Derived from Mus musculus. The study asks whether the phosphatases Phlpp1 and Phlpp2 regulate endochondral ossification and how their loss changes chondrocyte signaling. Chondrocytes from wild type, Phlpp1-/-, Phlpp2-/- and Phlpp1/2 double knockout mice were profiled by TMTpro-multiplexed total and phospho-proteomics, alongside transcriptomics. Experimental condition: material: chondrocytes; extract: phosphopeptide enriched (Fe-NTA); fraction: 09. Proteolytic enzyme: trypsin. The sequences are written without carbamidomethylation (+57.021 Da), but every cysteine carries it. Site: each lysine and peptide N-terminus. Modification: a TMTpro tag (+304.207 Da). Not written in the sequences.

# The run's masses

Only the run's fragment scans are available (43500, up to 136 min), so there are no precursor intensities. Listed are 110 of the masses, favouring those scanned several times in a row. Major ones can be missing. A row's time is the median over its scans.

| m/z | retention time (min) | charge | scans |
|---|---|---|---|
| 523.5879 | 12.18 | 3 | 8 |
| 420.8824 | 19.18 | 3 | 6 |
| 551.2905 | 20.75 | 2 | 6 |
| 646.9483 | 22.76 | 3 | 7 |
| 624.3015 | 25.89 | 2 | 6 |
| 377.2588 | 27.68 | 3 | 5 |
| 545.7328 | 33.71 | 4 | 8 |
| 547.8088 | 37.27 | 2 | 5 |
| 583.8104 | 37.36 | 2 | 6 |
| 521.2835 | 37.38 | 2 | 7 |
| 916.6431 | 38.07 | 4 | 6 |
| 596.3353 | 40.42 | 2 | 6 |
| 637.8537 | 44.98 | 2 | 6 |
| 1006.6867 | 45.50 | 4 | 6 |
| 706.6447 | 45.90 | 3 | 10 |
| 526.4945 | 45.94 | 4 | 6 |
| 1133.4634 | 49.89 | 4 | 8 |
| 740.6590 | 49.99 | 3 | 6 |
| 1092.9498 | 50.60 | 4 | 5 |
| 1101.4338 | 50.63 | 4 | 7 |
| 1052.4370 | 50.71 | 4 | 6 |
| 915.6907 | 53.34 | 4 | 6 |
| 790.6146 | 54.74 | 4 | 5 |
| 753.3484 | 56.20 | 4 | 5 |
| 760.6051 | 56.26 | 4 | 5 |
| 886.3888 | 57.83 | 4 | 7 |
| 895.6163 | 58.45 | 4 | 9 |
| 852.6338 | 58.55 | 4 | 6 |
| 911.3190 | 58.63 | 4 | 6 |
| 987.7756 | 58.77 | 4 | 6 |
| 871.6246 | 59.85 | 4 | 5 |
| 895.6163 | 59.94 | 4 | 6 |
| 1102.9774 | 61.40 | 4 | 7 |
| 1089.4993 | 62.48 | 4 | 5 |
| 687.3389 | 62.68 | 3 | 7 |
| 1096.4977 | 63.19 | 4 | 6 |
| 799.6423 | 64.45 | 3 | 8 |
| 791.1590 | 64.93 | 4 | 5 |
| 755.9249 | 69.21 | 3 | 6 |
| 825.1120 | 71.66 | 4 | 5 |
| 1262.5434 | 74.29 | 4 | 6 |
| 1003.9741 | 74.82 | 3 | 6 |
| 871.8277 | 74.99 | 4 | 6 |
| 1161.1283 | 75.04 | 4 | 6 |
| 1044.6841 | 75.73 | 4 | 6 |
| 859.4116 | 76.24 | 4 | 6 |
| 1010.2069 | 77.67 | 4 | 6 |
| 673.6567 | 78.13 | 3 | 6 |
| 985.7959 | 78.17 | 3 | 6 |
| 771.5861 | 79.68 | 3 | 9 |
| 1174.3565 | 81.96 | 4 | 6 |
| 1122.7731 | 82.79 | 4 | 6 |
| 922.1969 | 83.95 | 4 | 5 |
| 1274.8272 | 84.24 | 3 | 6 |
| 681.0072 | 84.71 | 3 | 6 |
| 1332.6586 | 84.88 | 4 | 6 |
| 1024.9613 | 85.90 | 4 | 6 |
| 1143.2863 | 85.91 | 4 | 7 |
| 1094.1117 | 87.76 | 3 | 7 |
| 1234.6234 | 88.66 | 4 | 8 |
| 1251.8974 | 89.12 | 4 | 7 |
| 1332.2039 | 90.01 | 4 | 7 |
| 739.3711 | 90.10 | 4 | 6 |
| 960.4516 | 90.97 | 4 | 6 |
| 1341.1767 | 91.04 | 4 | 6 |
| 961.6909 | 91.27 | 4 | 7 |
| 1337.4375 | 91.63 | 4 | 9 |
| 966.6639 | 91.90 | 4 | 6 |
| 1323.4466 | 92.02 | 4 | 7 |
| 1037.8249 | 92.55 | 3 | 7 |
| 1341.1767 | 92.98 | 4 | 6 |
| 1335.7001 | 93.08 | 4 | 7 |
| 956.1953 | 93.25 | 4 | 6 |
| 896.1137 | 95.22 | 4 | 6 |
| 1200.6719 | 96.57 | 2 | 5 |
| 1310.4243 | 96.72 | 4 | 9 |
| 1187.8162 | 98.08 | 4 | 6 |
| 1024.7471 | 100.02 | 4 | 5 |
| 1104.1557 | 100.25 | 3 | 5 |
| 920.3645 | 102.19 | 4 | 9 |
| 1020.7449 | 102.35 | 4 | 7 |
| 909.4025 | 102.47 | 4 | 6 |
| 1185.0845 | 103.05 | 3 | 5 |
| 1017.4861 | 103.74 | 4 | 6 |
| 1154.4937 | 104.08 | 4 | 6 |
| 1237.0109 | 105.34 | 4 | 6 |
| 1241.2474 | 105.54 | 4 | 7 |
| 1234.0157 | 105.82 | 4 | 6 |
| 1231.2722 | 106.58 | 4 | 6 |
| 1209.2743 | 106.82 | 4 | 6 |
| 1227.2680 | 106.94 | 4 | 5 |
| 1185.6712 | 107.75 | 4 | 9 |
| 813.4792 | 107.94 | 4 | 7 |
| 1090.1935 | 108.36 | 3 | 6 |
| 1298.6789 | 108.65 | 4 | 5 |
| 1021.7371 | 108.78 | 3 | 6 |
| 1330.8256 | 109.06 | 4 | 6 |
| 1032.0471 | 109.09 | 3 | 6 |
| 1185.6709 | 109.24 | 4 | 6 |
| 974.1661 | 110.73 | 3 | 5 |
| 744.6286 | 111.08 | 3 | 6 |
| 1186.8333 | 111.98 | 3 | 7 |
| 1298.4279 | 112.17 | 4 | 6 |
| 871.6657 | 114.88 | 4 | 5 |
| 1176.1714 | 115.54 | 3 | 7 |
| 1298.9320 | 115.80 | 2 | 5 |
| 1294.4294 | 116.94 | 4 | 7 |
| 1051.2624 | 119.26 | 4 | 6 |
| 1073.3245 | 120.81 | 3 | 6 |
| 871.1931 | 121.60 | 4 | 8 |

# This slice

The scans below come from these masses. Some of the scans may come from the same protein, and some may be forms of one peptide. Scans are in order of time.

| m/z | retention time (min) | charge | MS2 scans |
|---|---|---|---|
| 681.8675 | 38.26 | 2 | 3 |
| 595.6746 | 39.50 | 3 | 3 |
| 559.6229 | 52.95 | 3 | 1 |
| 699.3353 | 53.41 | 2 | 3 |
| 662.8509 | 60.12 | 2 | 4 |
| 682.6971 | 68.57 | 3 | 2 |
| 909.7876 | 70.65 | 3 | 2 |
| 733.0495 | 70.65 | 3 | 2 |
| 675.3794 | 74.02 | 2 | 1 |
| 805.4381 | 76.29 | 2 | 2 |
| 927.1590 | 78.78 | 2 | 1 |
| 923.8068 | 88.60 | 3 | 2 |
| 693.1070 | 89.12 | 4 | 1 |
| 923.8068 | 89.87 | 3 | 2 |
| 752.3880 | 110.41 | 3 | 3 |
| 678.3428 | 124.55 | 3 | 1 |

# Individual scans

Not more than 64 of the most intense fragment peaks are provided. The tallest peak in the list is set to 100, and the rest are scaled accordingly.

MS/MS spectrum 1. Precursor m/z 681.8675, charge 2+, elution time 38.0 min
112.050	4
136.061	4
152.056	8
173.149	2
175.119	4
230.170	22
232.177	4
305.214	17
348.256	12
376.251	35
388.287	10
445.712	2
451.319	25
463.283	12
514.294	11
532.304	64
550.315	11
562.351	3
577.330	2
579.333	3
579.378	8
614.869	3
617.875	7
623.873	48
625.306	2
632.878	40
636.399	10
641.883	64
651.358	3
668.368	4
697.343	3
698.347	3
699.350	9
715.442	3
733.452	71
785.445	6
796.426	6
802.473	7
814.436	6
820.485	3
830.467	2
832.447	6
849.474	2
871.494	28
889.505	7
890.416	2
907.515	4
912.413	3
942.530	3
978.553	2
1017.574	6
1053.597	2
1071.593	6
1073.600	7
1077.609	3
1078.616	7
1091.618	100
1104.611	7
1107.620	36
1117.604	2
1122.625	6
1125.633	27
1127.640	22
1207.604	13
Sequence: ASS[+79.9663]PGQK (prob. 98%)
Fragment ions: 451.319 is y1, 579.378 is y2, 636.399 is y3, 733.452 is y4, 376.251 is b1, 463.283 is b2, 912.413 is b6, 562.351 is y2-NH3, 715.442 is y4-H2O, 802.473 is y5-H3PO4, 889.505 is y6-H3PO4, 532.304 is b3-H3PO4, 814.436 is b6-H3PO4, 348.256 is a1, 632.878 is p-H3PO4^2+, 305.214 is cleaved tag

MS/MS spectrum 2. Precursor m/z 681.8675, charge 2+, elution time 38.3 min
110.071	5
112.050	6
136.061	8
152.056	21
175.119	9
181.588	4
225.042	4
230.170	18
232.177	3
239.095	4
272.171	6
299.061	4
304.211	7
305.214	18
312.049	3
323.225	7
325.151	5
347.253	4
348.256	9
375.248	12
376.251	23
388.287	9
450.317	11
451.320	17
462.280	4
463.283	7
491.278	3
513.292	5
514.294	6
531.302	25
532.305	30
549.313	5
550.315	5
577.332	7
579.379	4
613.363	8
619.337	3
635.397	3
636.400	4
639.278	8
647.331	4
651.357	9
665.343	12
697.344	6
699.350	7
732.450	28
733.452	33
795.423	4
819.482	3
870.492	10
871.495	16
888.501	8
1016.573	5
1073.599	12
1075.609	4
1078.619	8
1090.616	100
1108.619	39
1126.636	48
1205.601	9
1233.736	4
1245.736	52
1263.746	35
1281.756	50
Same precursor as scan 1 and at about the same time. The peaks in common include that scan's b1, b2, y1, y2, y3 and y4.
Sequence: ASS[+79.9663]PGQK (prob. 90%)
Fragment ions: 451.320 is y1, 579.379 is y2, 636.400 is y3, 733.452 is y4, 376.251 is b1, 463.283 is b2, 532.305 is b3-H3PO4, 348.256 is a1, 305.214 is cleaved tag

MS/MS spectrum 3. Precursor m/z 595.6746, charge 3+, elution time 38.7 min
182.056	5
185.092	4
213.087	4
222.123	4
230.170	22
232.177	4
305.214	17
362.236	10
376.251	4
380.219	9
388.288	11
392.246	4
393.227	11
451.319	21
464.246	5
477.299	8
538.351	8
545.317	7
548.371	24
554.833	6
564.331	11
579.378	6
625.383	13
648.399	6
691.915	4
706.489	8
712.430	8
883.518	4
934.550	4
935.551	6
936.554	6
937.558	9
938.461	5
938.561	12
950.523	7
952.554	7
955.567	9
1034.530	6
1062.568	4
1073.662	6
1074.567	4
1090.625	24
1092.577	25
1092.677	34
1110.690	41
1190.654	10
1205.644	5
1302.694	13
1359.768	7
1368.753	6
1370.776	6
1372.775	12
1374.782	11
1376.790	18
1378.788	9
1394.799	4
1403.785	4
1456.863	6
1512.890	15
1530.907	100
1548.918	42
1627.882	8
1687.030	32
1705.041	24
Sequence: KTSNS[+79.9663]QK (prob. 75%); else KTS[+79.9663]NSQK (prob. 10%); else something else (prob. 15%)
Too few site-determining ions to place the modification firmly.
Fragment ions (top candidate): 451.319 is y1, 579.378 is y2, 648.399 is y3-H3PO4, 950.523 is y6-H3PO4, 554.833 is b5-H3PO4^2+, 305.214 is cleaved tag

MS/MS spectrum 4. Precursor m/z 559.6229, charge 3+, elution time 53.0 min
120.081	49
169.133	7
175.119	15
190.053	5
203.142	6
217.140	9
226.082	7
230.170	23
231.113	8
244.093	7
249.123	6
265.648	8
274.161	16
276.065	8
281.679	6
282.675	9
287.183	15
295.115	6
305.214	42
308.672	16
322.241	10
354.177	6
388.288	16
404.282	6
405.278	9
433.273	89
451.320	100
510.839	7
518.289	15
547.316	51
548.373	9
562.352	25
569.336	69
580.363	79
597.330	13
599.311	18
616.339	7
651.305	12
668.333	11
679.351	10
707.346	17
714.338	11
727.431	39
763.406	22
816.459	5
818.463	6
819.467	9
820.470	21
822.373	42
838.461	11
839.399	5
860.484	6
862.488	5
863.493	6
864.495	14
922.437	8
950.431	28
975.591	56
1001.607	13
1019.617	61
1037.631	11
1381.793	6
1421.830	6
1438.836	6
Sequence: QNCDQFEK (prob. 99%)
Fragment ions: 451.320 is y1, 580.363 is y2, 727.431 is y3, 433.273 is b1, 547.316 is b2, 707.346 is b3, 822.373 is b4, 950.431 is b5, 562.352 is y2-H2O, 281.679 is y2-H2O^2+, 838.461 is y4-NH3, 405.278 is a1, 679.351 is a3, 922.437 is a5, 244.093 is DQ internal, 276.065 is CD internal, 120.081 is immonium F, 305.214 is cleaved tag

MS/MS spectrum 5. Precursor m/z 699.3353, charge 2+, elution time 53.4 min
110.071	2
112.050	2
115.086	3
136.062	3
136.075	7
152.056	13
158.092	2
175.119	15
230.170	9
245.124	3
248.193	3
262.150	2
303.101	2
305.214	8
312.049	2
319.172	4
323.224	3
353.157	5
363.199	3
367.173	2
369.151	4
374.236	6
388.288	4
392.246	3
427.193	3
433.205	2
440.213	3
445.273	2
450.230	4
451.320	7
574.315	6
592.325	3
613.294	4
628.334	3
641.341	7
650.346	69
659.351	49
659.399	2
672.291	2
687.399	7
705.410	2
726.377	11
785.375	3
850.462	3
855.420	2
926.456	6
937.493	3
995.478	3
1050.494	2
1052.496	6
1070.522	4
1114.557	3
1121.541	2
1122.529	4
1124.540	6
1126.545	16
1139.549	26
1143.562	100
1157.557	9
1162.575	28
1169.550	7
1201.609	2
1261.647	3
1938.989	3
Sequence: S[+79.9663]AELYSTSR (prob. 99%)
Fragment ions: 175.119 is y1, 262.150 is y2, 363.199 is y3, 450.230 is y4, 613.294 is y5, 726.377 is y6, 855.420 is y7, 926.456 is y8, 672.291 is b3, 785.375 is b4, 158.092 is y1-NH3, 245.124 is y2-NH3, 433.205 is y4-NH3, 445.273 is b2-H3PO4, 574.315 is b3-H3PO4, 687.399 is b4-H3PO4, 850.462 is b5-H3PO4, 937.493 is b6-H3PO4, 650.346 is p-H3PO4^2+, 136.075 is immonium Y, 305.214 is cleaved tag

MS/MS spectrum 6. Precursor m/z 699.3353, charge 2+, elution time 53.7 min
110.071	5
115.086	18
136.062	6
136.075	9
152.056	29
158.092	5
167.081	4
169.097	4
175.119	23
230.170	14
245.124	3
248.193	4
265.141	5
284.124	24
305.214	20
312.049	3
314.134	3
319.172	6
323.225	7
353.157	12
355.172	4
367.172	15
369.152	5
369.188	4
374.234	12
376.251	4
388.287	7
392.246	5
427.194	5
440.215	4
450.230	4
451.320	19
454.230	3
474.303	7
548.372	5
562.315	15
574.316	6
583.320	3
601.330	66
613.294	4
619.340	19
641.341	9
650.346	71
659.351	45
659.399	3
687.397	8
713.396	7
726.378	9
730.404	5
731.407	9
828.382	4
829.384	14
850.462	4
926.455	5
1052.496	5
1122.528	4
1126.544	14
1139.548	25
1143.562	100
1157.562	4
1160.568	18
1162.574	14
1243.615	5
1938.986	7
The same precursor as scan 5 and at about the same time. Recurring here: that scan's y1, y4, y5, y6 and y8.
Sequence: S[+79.9663]AELYSTSR (prob. 99%)
Fragment ions: 175.119 is y1, 450.230 is y4, 613.294 is y5, 726.378 is y6, 926.455 is y8, 158.092 is y1-NH3, 245.124 is y2-NH3, 574.316 is b3-H3PO4, 687.397 is b4-H3PO4, 850.462 is b5-H3PO4, 650.346 is p-H3PO4^2+, 136.075 is immonium Y, 305.214 is cleaved tag

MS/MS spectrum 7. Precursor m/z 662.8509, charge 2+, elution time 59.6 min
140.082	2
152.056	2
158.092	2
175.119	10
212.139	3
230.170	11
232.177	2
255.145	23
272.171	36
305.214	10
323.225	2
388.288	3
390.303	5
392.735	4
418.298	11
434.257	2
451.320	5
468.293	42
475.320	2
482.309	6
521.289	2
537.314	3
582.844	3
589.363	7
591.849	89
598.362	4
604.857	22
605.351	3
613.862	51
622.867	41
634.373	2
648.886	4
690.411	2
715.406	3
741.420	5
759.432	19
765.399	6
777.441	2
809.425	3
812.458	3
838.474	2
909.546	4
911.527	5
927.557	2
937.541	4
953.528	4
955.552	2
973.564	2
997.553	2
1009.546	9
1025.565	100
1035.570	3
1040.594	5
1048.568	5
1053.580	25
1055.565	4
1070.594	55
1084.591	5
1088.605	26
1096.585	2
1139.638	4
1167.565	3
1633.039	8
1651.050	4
Sequence: LGNTS[+79.9663]PVPR (prob. 99%)
Fragment ions: 175.119 is y1, 272.171 is y2, 468.293 is y4, 418.298 is b1, 475.320 is b2, 589.363 is b3, 690.411 is b4, 158.092 is y1-NH3, 255.145 is y2-NH3, 537.314 is y5-H3PO4, 809.425 is y8-H3PO4, 759.432 is b5-H3PO4, 955.552 is b7-H3PO4, 390.303 is a1, 613.862 is p-H3PO4^2+, 305.214 is cleaved tag

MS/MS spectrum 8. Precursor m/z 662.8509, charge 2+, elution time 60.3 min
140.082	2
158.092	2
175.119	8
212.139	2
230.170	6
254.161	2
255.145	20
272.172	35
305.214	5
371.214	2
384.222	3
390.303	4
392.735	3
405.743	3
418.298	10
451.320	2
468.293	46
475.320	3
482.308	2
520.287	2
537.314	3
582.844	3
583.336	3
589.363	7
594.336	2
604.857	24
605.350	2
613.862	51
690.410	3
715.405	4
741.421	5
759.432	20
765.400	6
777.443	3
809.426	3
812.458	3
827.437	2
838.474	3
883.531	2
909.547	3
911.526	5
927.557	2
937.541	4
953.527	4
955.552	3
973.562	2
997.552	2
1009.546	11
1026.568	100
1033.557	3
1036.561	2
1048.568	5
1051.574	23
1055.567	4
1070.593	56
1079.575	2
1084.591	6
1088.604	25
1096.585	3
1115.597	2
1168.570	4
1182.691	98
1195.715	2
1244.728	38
The same precursor as scan 7. Shared peaks include that scan's b1, b2, b3, b4, y1, y2 and y4.
Sequence: LGNTS[+79.9663]PVPR (prob. 99%)
Fragment ions: 175.119 is y1, 272.172 is y2, 468.293 is y4, 418.298 is b1, 475.320 is b2, 589.363 is b3, 690.410 is b4, 158.092 is y1-NH3, 254.161 is y2-H2O, 255.145 is y2-NH3, 537.314 is y5-H3PO4, 809.426 is y8-H3PO4, 759.432 is b5-H3PO4, 955.552 is b7-H3PO4, 390.303 is a1, 613.862 is p-H3PO4^2+, 305.214 is cleaved tag

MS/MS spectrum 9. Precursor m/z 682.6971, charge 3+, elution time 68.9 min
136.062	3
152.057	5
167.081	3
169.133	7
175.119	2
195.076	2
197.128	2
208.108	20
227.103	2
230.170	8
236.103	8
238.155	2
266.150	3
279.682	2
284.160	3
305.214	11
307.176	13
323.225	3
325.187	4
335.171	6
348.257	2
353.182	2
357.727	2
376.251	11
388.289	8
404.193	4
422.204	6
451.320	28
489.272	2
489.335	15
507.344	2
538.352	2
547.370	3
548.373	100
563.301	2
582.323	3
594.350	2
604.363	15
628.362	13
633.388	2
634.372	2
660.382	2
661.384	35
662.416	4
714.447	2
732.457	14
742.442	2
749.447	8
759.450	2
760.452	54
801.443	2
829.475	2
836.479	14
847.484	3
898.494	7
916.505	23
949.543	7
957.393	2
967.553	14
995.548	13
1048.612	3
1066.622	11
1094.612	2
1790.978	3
Sequence: ALN[+0.9840]GVS[+79.9663]SPVSSNPK (prob. 70%); else something else (prob. 30%)
Fragment ions: 451.320 is y1, 548.373 is y2, 662.416 is y3, 749.447 is y4, 836.479 is y5, 376.251 is b1, 489.335 is b2, 604.363 is b3, 661.384 is b4, 760.452 is b5, 742.442 is b5-H2O, 829.475 is b6-H3PO4, 916.505 is b7-H3PO4, 348.257 is a1, 633.388 is a4, 732.457 is a5, 169.133 is PV-CO internal, 197.128 is PV internal, 266.150 is SPV-H2O internal, 284.160 is SPV internal, 305.214 is cleaved tag

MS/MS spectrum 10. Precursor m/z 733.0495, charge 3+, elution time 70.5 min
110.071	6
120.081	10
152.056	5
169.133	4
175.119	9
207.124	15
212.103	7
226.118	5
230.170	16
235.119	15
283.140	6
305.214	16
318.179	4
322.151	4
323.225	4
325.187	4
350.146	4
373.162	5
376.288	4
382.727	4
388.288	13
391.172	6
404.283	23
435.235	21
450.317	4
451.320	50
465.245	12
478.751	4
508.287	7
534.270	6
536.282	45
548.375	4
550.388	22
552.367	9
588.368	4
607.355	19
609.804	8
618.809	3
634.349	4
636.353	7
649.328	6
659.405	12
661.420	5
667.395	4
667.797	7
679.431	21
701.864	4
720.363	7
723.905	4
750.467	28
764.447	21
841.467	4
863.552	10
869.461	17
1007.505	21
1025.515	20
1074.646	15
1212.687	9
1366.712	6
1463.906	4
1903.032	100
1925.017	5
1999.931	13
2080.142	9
Sequence: CAVPHSS[+79.9663]PNLAEVK (prob. 98%)
Fragment ions: 451.320 is y1, 550.388 is y2, 679.431 is y3, 750.467 is y4, 863.552 is y5, 1074.646 is y7, 465.245 is b1, 536.282 is b2, 869.461 is b5, 435.235 is b5^2+, 478.751 is b6^2+, 667.797 is b9^2+, 661.420 is y3-H2O, 1025.515 is b7-H3PO4, 618.809 is b9-H3PO4^2+, 508.287 is a2, 607.355 is a3, 841.467 is a5, 207.124 is PH-CO internal, 212.103 is PN internal, 235.119 is PH internal, 322.151 is PHS internal, 325.187 is PNL internal, 110.071 is immonium H, 305.214 is cleaved tag

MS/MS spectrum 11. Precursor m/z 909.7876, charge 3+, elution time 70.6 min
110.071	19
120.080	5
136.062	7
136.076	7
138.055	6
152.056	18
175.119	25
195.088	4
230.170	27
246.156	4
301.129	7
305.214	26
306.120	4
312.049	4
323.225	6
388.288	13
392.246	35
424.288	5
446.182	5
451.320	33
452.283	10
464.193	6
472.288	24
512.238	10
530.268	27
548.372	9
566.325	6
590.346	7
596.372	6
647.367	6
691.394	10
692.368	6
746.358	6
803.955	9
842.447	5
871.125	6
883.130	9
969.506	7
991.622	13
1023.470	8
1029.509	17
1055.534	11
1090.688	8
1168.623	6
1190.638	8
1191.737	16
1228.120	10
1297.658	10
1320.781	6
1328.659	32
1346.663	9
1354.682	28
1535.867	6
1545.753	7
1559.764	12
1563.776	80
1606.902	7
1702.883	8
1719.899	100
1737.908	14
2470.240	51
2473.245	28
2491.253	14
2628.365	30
Sequence: FNGS[+79.9663]SEDASQETVSKPSLR (prob. 95%)
Fragment ions: 175.119 is y1, 472.288 is y4, 991.622 is y6, 1090.688 is y7, 1191.737 is y8, 596.372 is y8^2+, 1320.781 is y9, 1535.867 is y11, 1606.902 is y12, 803.955 is y12^2+, 969.506 is y15^2+, 452.283 is b1, 566.325 is b2, 692.368 is b4-H3PO4, 1023.470 is b7-H3PO4, 424.288 is a1, 120.080 is immonium F, 305.214 is cleaved tag

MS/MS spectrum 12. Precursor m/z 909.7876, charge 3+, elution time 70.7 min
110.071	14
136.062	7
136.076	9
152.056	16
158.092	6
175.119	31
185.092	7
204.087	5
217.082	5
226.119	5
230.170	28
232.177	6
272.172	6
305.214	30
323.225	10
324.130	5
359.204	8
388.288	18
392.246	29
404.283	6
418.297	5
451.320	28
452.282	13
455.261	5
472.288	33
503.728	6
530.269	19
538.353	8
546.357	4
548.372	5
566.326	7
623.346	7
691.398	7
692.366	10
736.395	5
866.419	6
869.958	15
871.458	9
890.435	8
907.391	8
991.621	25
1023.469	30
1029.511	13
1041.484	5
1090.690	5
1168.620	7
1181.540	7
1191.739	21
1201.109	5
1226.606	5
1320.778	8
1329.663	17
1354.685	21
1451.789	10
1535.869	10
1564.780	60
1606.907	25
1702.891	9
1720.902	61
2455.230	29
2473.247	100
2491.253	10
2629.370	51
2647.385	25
Same precursor as scan 11 and at about the same time. The peaks in common include that scan's y1, y4, y6, y7, y8, y9, y11 and y12.
Sequence: FNGS[+79.9663]SEDASQETVSKPSLR (prob. 70%); else FNGSS[+79.9663]EDASQETVSKPSLR (prob. 30%)
Too few site-determining ions to place the modification firmly.
Fragment ions (top candidate): 175.119 is y1, 472.288 is y4, 991.621 is y6, 1090.690 is y7, 1191.739 is y8, 1320.778 is y9, 1535.869 is y11, 1606.907 is y12, 452.282 is b1, 566.326 is b2, 623.346 is b3, 158.092 is y1-NH3, 455.261 is y4-NH3, 692.366 is b4-H3PO4, 1023.469 is b7-H3PO4, 1181.540 is b9-H3PO4, 305.214 is cleaved tag

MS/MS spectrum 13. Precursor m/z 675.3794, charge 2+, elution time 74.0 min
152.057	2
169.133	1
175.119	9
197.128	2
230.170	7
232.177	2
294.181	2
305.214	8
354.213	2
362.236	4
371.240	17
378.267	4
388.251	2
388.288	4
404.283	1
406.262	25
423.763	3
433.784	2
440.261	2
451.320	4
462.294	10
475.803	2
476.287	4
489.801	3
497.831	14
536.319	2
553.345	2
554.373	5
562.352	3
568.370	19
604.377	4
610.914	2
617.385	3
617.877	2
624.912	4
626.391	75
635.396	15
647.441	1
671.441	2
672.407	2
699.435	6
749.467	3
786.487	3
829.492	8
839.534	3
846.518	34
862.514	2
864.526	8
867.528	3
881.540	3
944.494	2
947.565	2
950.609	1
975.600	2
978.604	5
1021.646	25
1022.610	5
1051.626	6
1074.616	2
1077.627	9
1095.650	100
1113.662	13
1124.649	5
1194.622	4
Sequence: TPPVLS[+79.9663]PVR (prob. 99%)
Fragment ions: 175.119 is y1, 371.240 is y3, 944.494 is y8, 406.262 is b1, 699.435 is b4, 354.213 is y3-NH3, 440.261 is y4-H3PO4, 553.345 is y5-H3PO4, 749.467 is y7-H3PO4, 846.518 is y8-H3PO4, 423.763 is y8-H3PO4^2+, 881.540 is b6-H3PO4, 378.267 is a1, 671.441 is a4, 626.391 is p-H3PO4^2+, 294.181 is PPV internal, 305.214 is cleaved tag

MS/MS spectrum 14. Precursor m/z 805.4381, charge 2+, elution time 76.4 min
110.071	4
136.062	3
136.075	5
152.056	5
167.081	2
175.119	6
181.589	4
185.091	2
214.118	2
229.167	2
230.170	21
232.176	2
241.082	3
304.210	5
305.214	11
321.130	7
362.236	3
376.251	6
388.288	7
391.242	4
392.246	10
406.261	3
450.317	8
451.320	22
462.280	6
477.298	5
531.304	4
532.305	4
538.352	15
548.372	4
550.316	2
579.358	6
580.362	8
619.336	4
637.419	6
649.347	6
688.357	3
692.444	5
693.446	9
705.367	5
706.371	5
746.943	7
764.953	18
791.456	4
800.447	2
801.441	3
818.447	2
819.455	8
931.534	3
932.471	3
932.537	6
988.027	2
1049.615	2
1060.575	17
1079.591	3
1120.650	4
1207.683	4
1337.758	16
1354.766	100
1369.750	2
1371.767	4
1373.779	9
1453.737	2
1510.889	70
Sequence: SASSS[+79.9663]LLEK (prob. 50%); else SASS[+79.9663]SLLEK (prob. 45%)
Too few site-determining ions to place the modification firmly.
Fragment ions (top candidate): 451.320 is y1, 580.362 is y2, 693.446 is y3, 392.246 is b1, 550.316 is b3, 1049.615 is y7-H3PO4, 1120.650 is y8-H3PO4, 532.305 is b3-H2O, 619.336 is b4-H2O, 706.371 is b5-H3PO4, 819.455 is b6-H3PO4, 932.537 is b7-H3PO4, 305.214 is cleaved tag

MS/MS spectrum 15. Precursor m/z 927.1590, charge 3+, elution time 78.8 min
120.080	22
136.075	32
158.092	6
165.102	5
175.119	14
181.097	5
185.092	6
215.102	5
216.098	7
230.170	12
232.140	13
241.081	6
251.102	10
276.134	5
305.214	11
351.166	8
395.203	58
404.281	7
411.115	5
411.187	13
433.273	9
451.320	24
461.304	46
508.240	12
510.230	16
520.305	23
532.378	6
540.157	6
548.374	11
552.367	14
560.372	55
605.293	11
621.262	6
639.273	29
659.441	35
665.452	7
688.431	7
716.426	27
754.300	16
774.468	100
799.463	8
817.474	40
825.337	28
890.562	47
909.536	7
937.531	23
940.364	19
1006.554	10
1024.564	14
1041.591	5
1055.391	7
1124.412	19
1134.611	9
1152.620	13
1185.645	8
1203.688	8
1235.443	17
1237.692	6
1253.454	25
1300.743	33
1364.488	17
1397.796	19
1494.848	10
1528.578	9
Sequence: GASPVTPS[+79.9663]TTPPPPTDPQLTK picked at isotope +2 (prob. 40%); else GASPVTPSTT[+79.9663]PPPPTDPQLTK picked at isotope +2 (prob. 40%); else GASPVTPST[+79.9663]TPPPPTDPQLTK picked at isotope +2 (prob. 15%)
Too few site-determining ions to place the modification firmly.
Fragment ions (top candidate): 451.320 is y1, 552.367 is y2, 665.452 is y3, 890.562 is y5, 1203.688 is y8, 1300.743 is y9, 1397.796 is y10, 1494.848 is y11, 433.273 is b2, 520.305 is b3, 716.426 is b5, 817.474 is b6, 799.463 is b6-H2O, 1185.645 is b10-H3PO4, 688.431 is a5, 411.187 is PPTD internal, 508.240 is PPPTD internal, 605.293 is PPPPTD internal, 305.214 is cleaved tag

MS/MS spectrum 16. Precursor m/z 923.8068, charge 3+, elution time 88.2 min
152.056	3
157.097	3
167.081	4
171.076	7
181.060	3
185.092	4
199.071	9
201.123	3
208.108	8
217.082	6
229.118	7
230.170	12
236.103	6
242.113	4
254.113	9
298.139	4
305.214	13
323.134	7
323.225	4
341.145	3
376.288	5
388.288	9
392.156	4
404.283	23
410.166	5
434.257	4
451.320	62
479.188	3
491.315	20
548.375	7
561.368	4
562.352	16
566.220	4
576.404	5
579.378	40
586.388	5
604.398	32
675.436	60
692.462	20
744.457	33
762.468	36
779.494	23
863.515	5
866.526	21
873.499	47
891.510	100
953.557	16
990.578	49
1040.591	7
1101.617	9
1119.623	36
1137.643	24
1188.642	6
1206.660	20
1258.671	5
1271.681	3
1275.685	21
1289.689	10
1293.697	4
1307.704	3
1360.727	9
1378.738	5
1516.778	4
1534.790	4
Sequence: VSIASEVESTASS[+79.9663]PSSSSLQK (prob. 85%); else VSIASEVESTAS[+79.9663]SPSSSSLQK (prob. 10%)
Too few site-determining ions to place the modification firmly.
Fragment ions (top candidate): 451.320 is y1, 579.378 is y2, 692.462 is y3, 779.494 is y4, 866.526 is y5, 953.557 is y6, 1040.591 is y7, 1137.643 is y8, 404.283 is b1, 491.315 is b2, 604.398 is b3, 675.436 is b4, 762.468 is b5, 891.510 is b6, 990.578 is b7, 1119.623 is b8, 1206.660 is b9, 1307.704 is b10, 1378.738 is b11, 561.368 is y2-H2O, 562.352 is y2-NH3, 1293.697 is y10-H3PO4, 586.388 is b3-H2O, 744.457 is b5-H2O, 873.499 is b6-H2O, 1101.617 is b8-H2O, 1188.642 is b9-H2O, 1289.689 is b10-H2O, 1360.727 is b11-H2O, 1534.790 is b13-H3PO4, 376.288 is a1, 576.404 is a3, 863.515 is a6, 157.097 is PS-CO internal, 167.081 is PS-H2O internal, 185.092 is PS internal, 199.071 is SE-H2O internal, 201.123 is SI internal, 217.082 is SE internal, 229.118 is EV internal, 305.214 is cleaved tag

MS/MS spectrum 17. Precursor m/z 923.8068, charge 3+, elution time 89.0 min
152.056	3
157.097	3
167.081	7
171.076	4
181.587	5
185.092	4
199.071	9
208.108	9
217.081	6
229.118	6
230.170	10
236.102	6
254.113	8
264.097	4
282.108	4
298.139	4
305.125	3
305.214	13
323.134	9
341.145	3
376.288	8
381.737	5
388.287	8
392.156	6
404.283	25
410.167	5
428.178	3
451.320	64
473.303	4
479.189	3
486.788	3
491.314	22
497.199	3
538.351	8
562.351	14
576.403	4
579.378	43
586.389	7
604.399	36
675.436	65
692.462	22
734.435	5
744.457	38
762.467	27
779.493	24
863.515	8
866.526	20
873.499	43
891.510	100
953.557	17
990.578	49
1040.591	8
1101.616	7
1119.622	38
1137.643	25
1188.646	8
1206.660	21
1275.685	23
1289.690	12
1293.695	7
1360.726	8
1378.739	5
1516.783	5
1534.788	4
The same precursor as scan 16. The peaks in common include scan 16's y1, y2, y3, y4, y5, y6, y7 and y8.
Sequence: VSIASEVESTASS[+79.9663]PSSSSLQK (prob. 85%); else VSIASEVESTAS[+79.9663]SPSSSSLQK (prob. 10%)
Too few site-determining ions to place the modification firmly.
Fragment ions (top candidate): 451.320 is y1, 579.378 is y2, 692.462 is y3, 779.493 is y4, 866.526 is y5, 953.557 is y6, 1040.591 is y7, 1137.643 is y8, 404.283 is b1, 491.314 is b2, 604.399 is b3, 675.436 is b4, 762.467 is b5, 891.510 is b6, 990.578 is b7, 1119.622 is b8, 1206.660 is b9, 1378.739 is b11, 562.351 is y2-NH3, 381.737 is y4-NH3^2+, 1293.695 is y10-H3PO4, 473.303 is b2-H2O, 586.389 is b3-H2O, 744.457 is b5-H2O, 873.499 is b6-H2O, 1101.616 is b8-H2O, 1188.646 is b9-H2O, 1289.690 is b10-H2O, 1360.726 is b11-H2O, 1534.788 is b13-H3PO4, 376.288 is a1, 576.403 is a3, 863.515 is a6, 157.097 is PS-CO internal, 167.081 is PS-H2O internal, 185.092 is PS internal, 199.071 is SE-H2O internal, 217.081 is SE internal, 229.118 is EV internal, 305.214 is cleaved tag

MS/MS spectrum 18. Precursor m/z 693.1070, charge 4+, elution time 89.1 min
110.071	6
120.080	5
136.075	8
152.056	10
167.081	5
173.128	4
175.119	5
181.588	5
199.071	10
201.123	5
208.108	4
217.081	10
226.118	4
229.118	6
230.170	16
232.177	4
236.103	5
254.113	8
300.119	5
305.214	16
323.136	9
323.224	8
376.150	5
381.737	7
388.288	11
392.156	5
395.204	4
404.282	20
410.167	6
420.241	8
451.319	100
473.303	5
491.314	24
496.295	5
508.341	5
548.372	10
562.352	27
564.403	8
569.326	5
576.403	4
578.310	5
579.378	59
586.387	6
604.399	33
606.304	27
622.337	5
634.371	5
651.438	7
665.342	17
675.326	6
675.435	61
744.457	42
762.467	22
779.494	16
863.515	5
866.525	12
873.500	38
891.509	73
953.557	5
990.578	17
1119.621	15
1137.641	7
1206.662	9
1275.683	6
The same neutral mass as scan 16, at another charge. Recurring here: that scan's b8, b9, y1, y2, y4, y5, y6 and y8.
Sequence: VSIASEVESTASS[+79.9663]PSSSSLQK (prob. 65%); else VSIASEVESTAS[+79.9663]SPSSSSLQK (prob. 15%); else VSIASEVEST[+79.9663]ASSPSSSSLQK (prob. 10%); else VSIASEVES[+79.9663]TASSPSSSSLQK (prob. 5%)
Too few site-determining ions to place the modification firmly.
Fragment ions (top candidate): 451.319 is y1, 579.378 is y2, 779.494 is y4, 866.525 is y5, 953.557 is y6, 1137.641 is y8, 569.326 is y8^2+, 404.282 is b1, 491.314 is b2, 604.399 is b3, 675.435 is b4, 762.467 is b5, 891.509 is b6, 990.578 is b7, 1119.621 is b8, 1206.662 is b9, 562.352 is y2-NH3, 381.737 is y4-NH3^2+, 473.303 is b2-H2O, 586.387 is b3-H2O, 744.457 is b5-H2O, 873.500 is b6-H2O, 576.403 is a3, 863.515 is a6, 173.128 is SI-CO internal, 199.071 is SE-H2O internal, 201.123 is SI internal, 217.081 is SE internal, 229.118 is EV internal, 305.214 is cleaved tag

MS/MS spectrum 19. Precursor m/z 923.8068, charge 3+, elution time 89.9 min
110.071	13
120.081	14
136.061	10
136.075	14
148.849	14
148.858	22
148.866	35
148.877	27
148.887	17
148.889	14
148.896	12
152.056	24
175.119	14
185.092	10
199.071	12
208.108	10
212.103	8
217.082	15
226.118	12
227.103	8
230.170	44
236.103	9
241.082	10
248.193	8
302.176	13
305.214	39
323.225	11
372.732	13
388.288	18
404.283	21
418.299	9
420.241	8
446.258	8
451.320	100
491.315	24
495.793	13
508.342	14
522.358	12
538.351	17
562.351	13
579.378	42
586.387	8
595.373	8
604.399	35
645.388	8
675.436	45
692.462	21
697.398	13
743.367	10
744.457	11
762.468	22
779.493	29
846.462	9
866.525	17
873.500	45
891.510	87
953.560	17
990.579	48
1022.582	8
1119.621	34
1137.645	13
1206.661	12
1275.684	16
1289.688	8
The same precursor as scan 16, but 2 min later. Recurring here: that scan's b9, y1, y2, y3, y4, y5, y6 and y8.
Sequence: VSIASEVESTASS[+79.9663]PSSSSLQK (prob. 70%); else VSIASEVESTAS[+79.9663]SPSSSSLQK (prob. 20%); else VSIASEVEST[+79.9663]ASSPSSSSLQK (prob. 5%)
Too few site-determining ions to place the modification firmly.
Fragment ions (top candidate): 451.320 is y1, 579.378 is y2, 692.462 is y3, 779.493 is y4, 866.525 is y5, 953.560 is y6, 1137.645 is y8, 404.283 is b1, 491.315 is b2, 604.399 is b3, 675.436 is b4, 762.468 is b5, 891.510 is b6, 990.579 is b7, 1119.621 is b8, 1206.661 is b9, 562.351 is y2-NH3, 1022.582 is y7-H2O, 586.387 is b3-H2O, 744.457 is b5-H2O, 873.500 is b6-H2O, 1289.688 is b10-H2O, 185.092 is PS internal, 199.071 is SE-H2O internal, 217.082 is SE internal, 305.214 is cleaved tag

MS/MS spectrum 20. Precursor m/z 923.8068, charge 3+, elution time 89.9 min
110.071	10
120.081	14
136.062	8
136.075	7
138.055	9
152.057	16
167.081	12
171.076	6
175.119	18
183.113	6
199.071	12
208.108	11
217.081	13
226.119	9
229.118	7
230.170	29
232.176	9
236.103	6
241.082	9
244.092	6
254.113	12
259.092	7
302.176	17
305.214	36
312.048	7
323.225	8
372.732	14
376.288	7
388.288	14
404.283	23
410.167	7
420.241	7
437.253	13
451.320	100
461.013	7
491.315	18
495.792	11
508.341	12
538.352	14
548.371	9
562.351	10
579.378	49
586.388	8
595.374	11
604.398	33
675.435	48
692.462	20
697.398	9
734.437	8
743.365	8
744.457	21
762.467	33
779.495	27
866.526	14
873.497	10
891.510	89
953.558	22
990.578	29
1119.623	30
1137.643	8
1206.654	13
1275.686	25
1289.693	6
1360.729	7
The same precursor as scan 16, but 2 min later. Recurring here: scan 16's b9, y1, y2, y3, y4, y5, y6 and y8.
Sequence: VSIASEVESTASS[+79.9663]PSSSSLQK (prob. 75%); else VSIASEVESTAS[+79.9663]SPSSSSLQK (prob. 15%); else VSIASEVEST[+79.9663]ASSPSSSSLQK (prob. 10%)
Too few site-determining ions to place the modification firmly.
Fragment ions (top candidate): 451.320 is y1, 579.378 is y2, 692.462 is y3, 779.495 is y4, 866.526 is y5, 953.558 is y6, 1137.643 is y8, 404.283 is b1, 491.315 is b2, 604.398 is b3, 675.435 is b4, 762.467 is b5, 891.510 is b6, 990.578 is b7, 1119.623 is b8, 1206.654 is b9, 562.351 is y2-NH3, 586.388 is b3-H2O, 744.457 is b5-H2O, 873.497 is b6-H2O, 1289.693 is b10-H2O, 1360.729 is b11-H2O, 376.288 is a1, 199.071 is SE-H2O internal, 217.081 is SE internal, 229.118 is EV internal, 305.214 is cleaved tag

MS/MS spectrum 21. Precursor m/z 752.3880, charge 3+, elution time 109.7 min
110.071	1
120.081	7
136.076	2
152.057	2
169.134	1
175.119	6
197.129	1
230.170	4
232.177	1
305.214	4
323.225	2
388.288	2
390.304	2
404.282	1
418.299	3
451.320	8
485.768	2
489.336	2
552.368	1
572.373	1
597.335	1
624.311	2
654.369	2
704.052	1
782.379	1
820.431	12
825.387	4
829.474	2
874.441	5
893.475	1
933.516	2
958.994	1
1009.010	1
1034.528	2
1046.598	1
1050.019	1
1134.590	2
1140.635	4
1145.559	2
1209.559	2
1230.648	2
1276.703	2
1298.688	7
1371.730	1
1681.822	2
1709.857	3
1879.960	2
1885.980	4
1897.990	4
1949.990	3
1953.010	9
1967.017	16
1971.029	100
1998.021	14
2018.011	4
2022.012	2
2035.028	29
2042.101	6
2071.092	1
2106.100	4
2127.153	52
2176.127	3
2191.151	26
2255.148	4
Sequence: unidentified

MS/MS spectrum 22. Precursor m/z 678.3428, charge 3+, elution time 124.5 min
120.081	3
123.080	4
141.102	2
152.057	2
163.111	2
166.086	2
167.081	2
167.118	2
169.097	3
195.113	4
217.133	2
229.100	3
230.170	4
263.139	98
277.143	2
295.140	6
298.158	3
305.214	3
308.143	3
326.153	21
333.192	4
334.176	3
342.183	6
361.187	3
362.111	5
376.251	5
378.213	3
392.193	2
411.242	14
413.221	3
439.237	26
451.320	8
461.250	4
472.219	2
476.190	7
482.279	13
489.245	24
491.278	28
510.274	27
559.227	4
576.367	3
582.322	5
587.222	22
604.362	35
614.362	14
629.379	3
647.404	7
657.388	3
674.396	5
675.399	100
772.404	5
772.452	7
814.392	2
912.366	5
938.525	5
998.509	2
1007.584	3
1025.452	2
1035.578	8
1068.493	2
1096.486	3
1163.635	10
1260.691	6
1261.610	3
Sequence: ADLAPPS[+79.9663]PQPPMLAPF (prob. 99%)
Fragment ions: 166.086 is y1, 263.139 is y2, 334.176 is y3, 772.404 is y7, 376.251 is b1, 491.278 is b2, 604.362 is b3, 675.399 is b4, 772.452 is b5, 1261.610 is b9, 657.388 is b4-H2O, 938.525 is b7-H3PO4, 1035.578 is b8-H3PO4, 1163.635 is b9-H3PO4, 1260.691 is b10-H3PO4, 576.367 is a3, 647.404 is a4, 141.102 is AP-CO internal, 167.118 is PP-CO internal, 169.097 is AP internal, 195.113 is PP internal, 229.100 is PM internal, 326.153 is PPM internal, 342.183 is PML internal, 362.111 is PPS[+79.9663] internal, 413.221 is PMLA internal, 439.237 is PPML internal, 510.274 is PPMLA internal, 587.222 is PPS[+79.9663]PQ internal, 120.081 is immonium F, 305.214 is cleaved tag

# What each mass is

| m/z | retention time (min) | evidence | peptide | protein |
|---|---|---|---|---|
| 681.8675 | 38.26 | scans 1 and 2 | ASS[+79.9663]PGQK | Taf3 |
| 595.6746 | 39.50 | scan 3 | KTSNS[+79.9663]QK (site uncertain) | Pak1 |
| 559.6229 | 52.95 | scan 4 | QNCDQFEK | ALB of Bos taurus, a contaminant |
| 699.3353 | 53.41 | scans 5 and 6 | S[+79.9663]AELYSTSR | Cep170b |
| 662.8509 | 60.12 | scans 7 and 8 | LGNTS[+79.9663]PVPR | Cep170b |
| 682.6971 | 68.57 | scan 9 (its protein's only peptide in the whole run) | ALN[+0.9840]GVS[+79.9663]SPVSSNPK (uncertain) | Ppp1r12c, if the peptide is right (rests on one peptide) |
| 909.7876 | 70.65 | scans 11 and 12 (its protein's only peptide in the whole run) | FNGS[+79.9663]SEDASQETVSKPSLR | Mcm6 (rests on one peptide) |
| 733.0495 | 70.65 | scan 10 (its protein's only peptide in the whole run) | CAVPHSS[+79.9663]PNLAEVK | Hdac6 (rests on one peptide) |
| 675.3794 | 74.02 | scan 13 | TPPVLS[+79.9663]PVR | Taf3 |
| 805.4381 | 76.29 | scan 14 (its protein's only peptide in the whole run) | SASSS[+79.9663]LLEK (site uncertain) | Ppp1r12c (rests on one peptide) |
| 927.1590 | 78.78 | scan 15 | GASPVTPS[+79.9663]TTPPPPTDPQLTK picked at isotope +2 (site uncertain) | Cep170b |
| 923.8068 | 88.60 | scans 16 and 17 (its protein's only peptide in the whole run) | VSIASEVESTASS[+79.9663]PSSSSLQK (site uncertain) | Atp7a (rests on one peptide) |
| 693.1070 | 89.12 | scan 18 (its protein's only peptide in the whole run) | VSIASEVESTASS[+79.9663]PSSSSLQK (site uncertain) | Atp7a (rests on one peptide) |
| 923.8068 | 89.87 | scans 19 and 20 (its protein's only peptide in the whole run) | VSIASEVESTASS[+79.9663]PSSSSLQK (site uncertain) | Atp7a (rests on one peptide) |
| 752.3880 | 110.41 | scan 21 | no label | - |
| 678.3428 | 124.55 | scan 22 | ADLAPPS[+79.9663]PQPPMLAPF | Taf3 |

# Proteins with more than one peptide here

- Scans 1, 2, 13 and 22: 3 peptides of Transcription initiation factor TFIID subunit 3 (Taf3, Q5HZG4). These scans cover residues 224-232, 237-252 and 276-282 of its 932 residues.
- Scans 5, 6, 7, 8 and 15: 3 peptides of Centrosomal protein of 170 kDa protein B (Cep170b, Q80U49). These scans cover residues 474-482, 532-552 and 1186-1194 of its 1574 residues.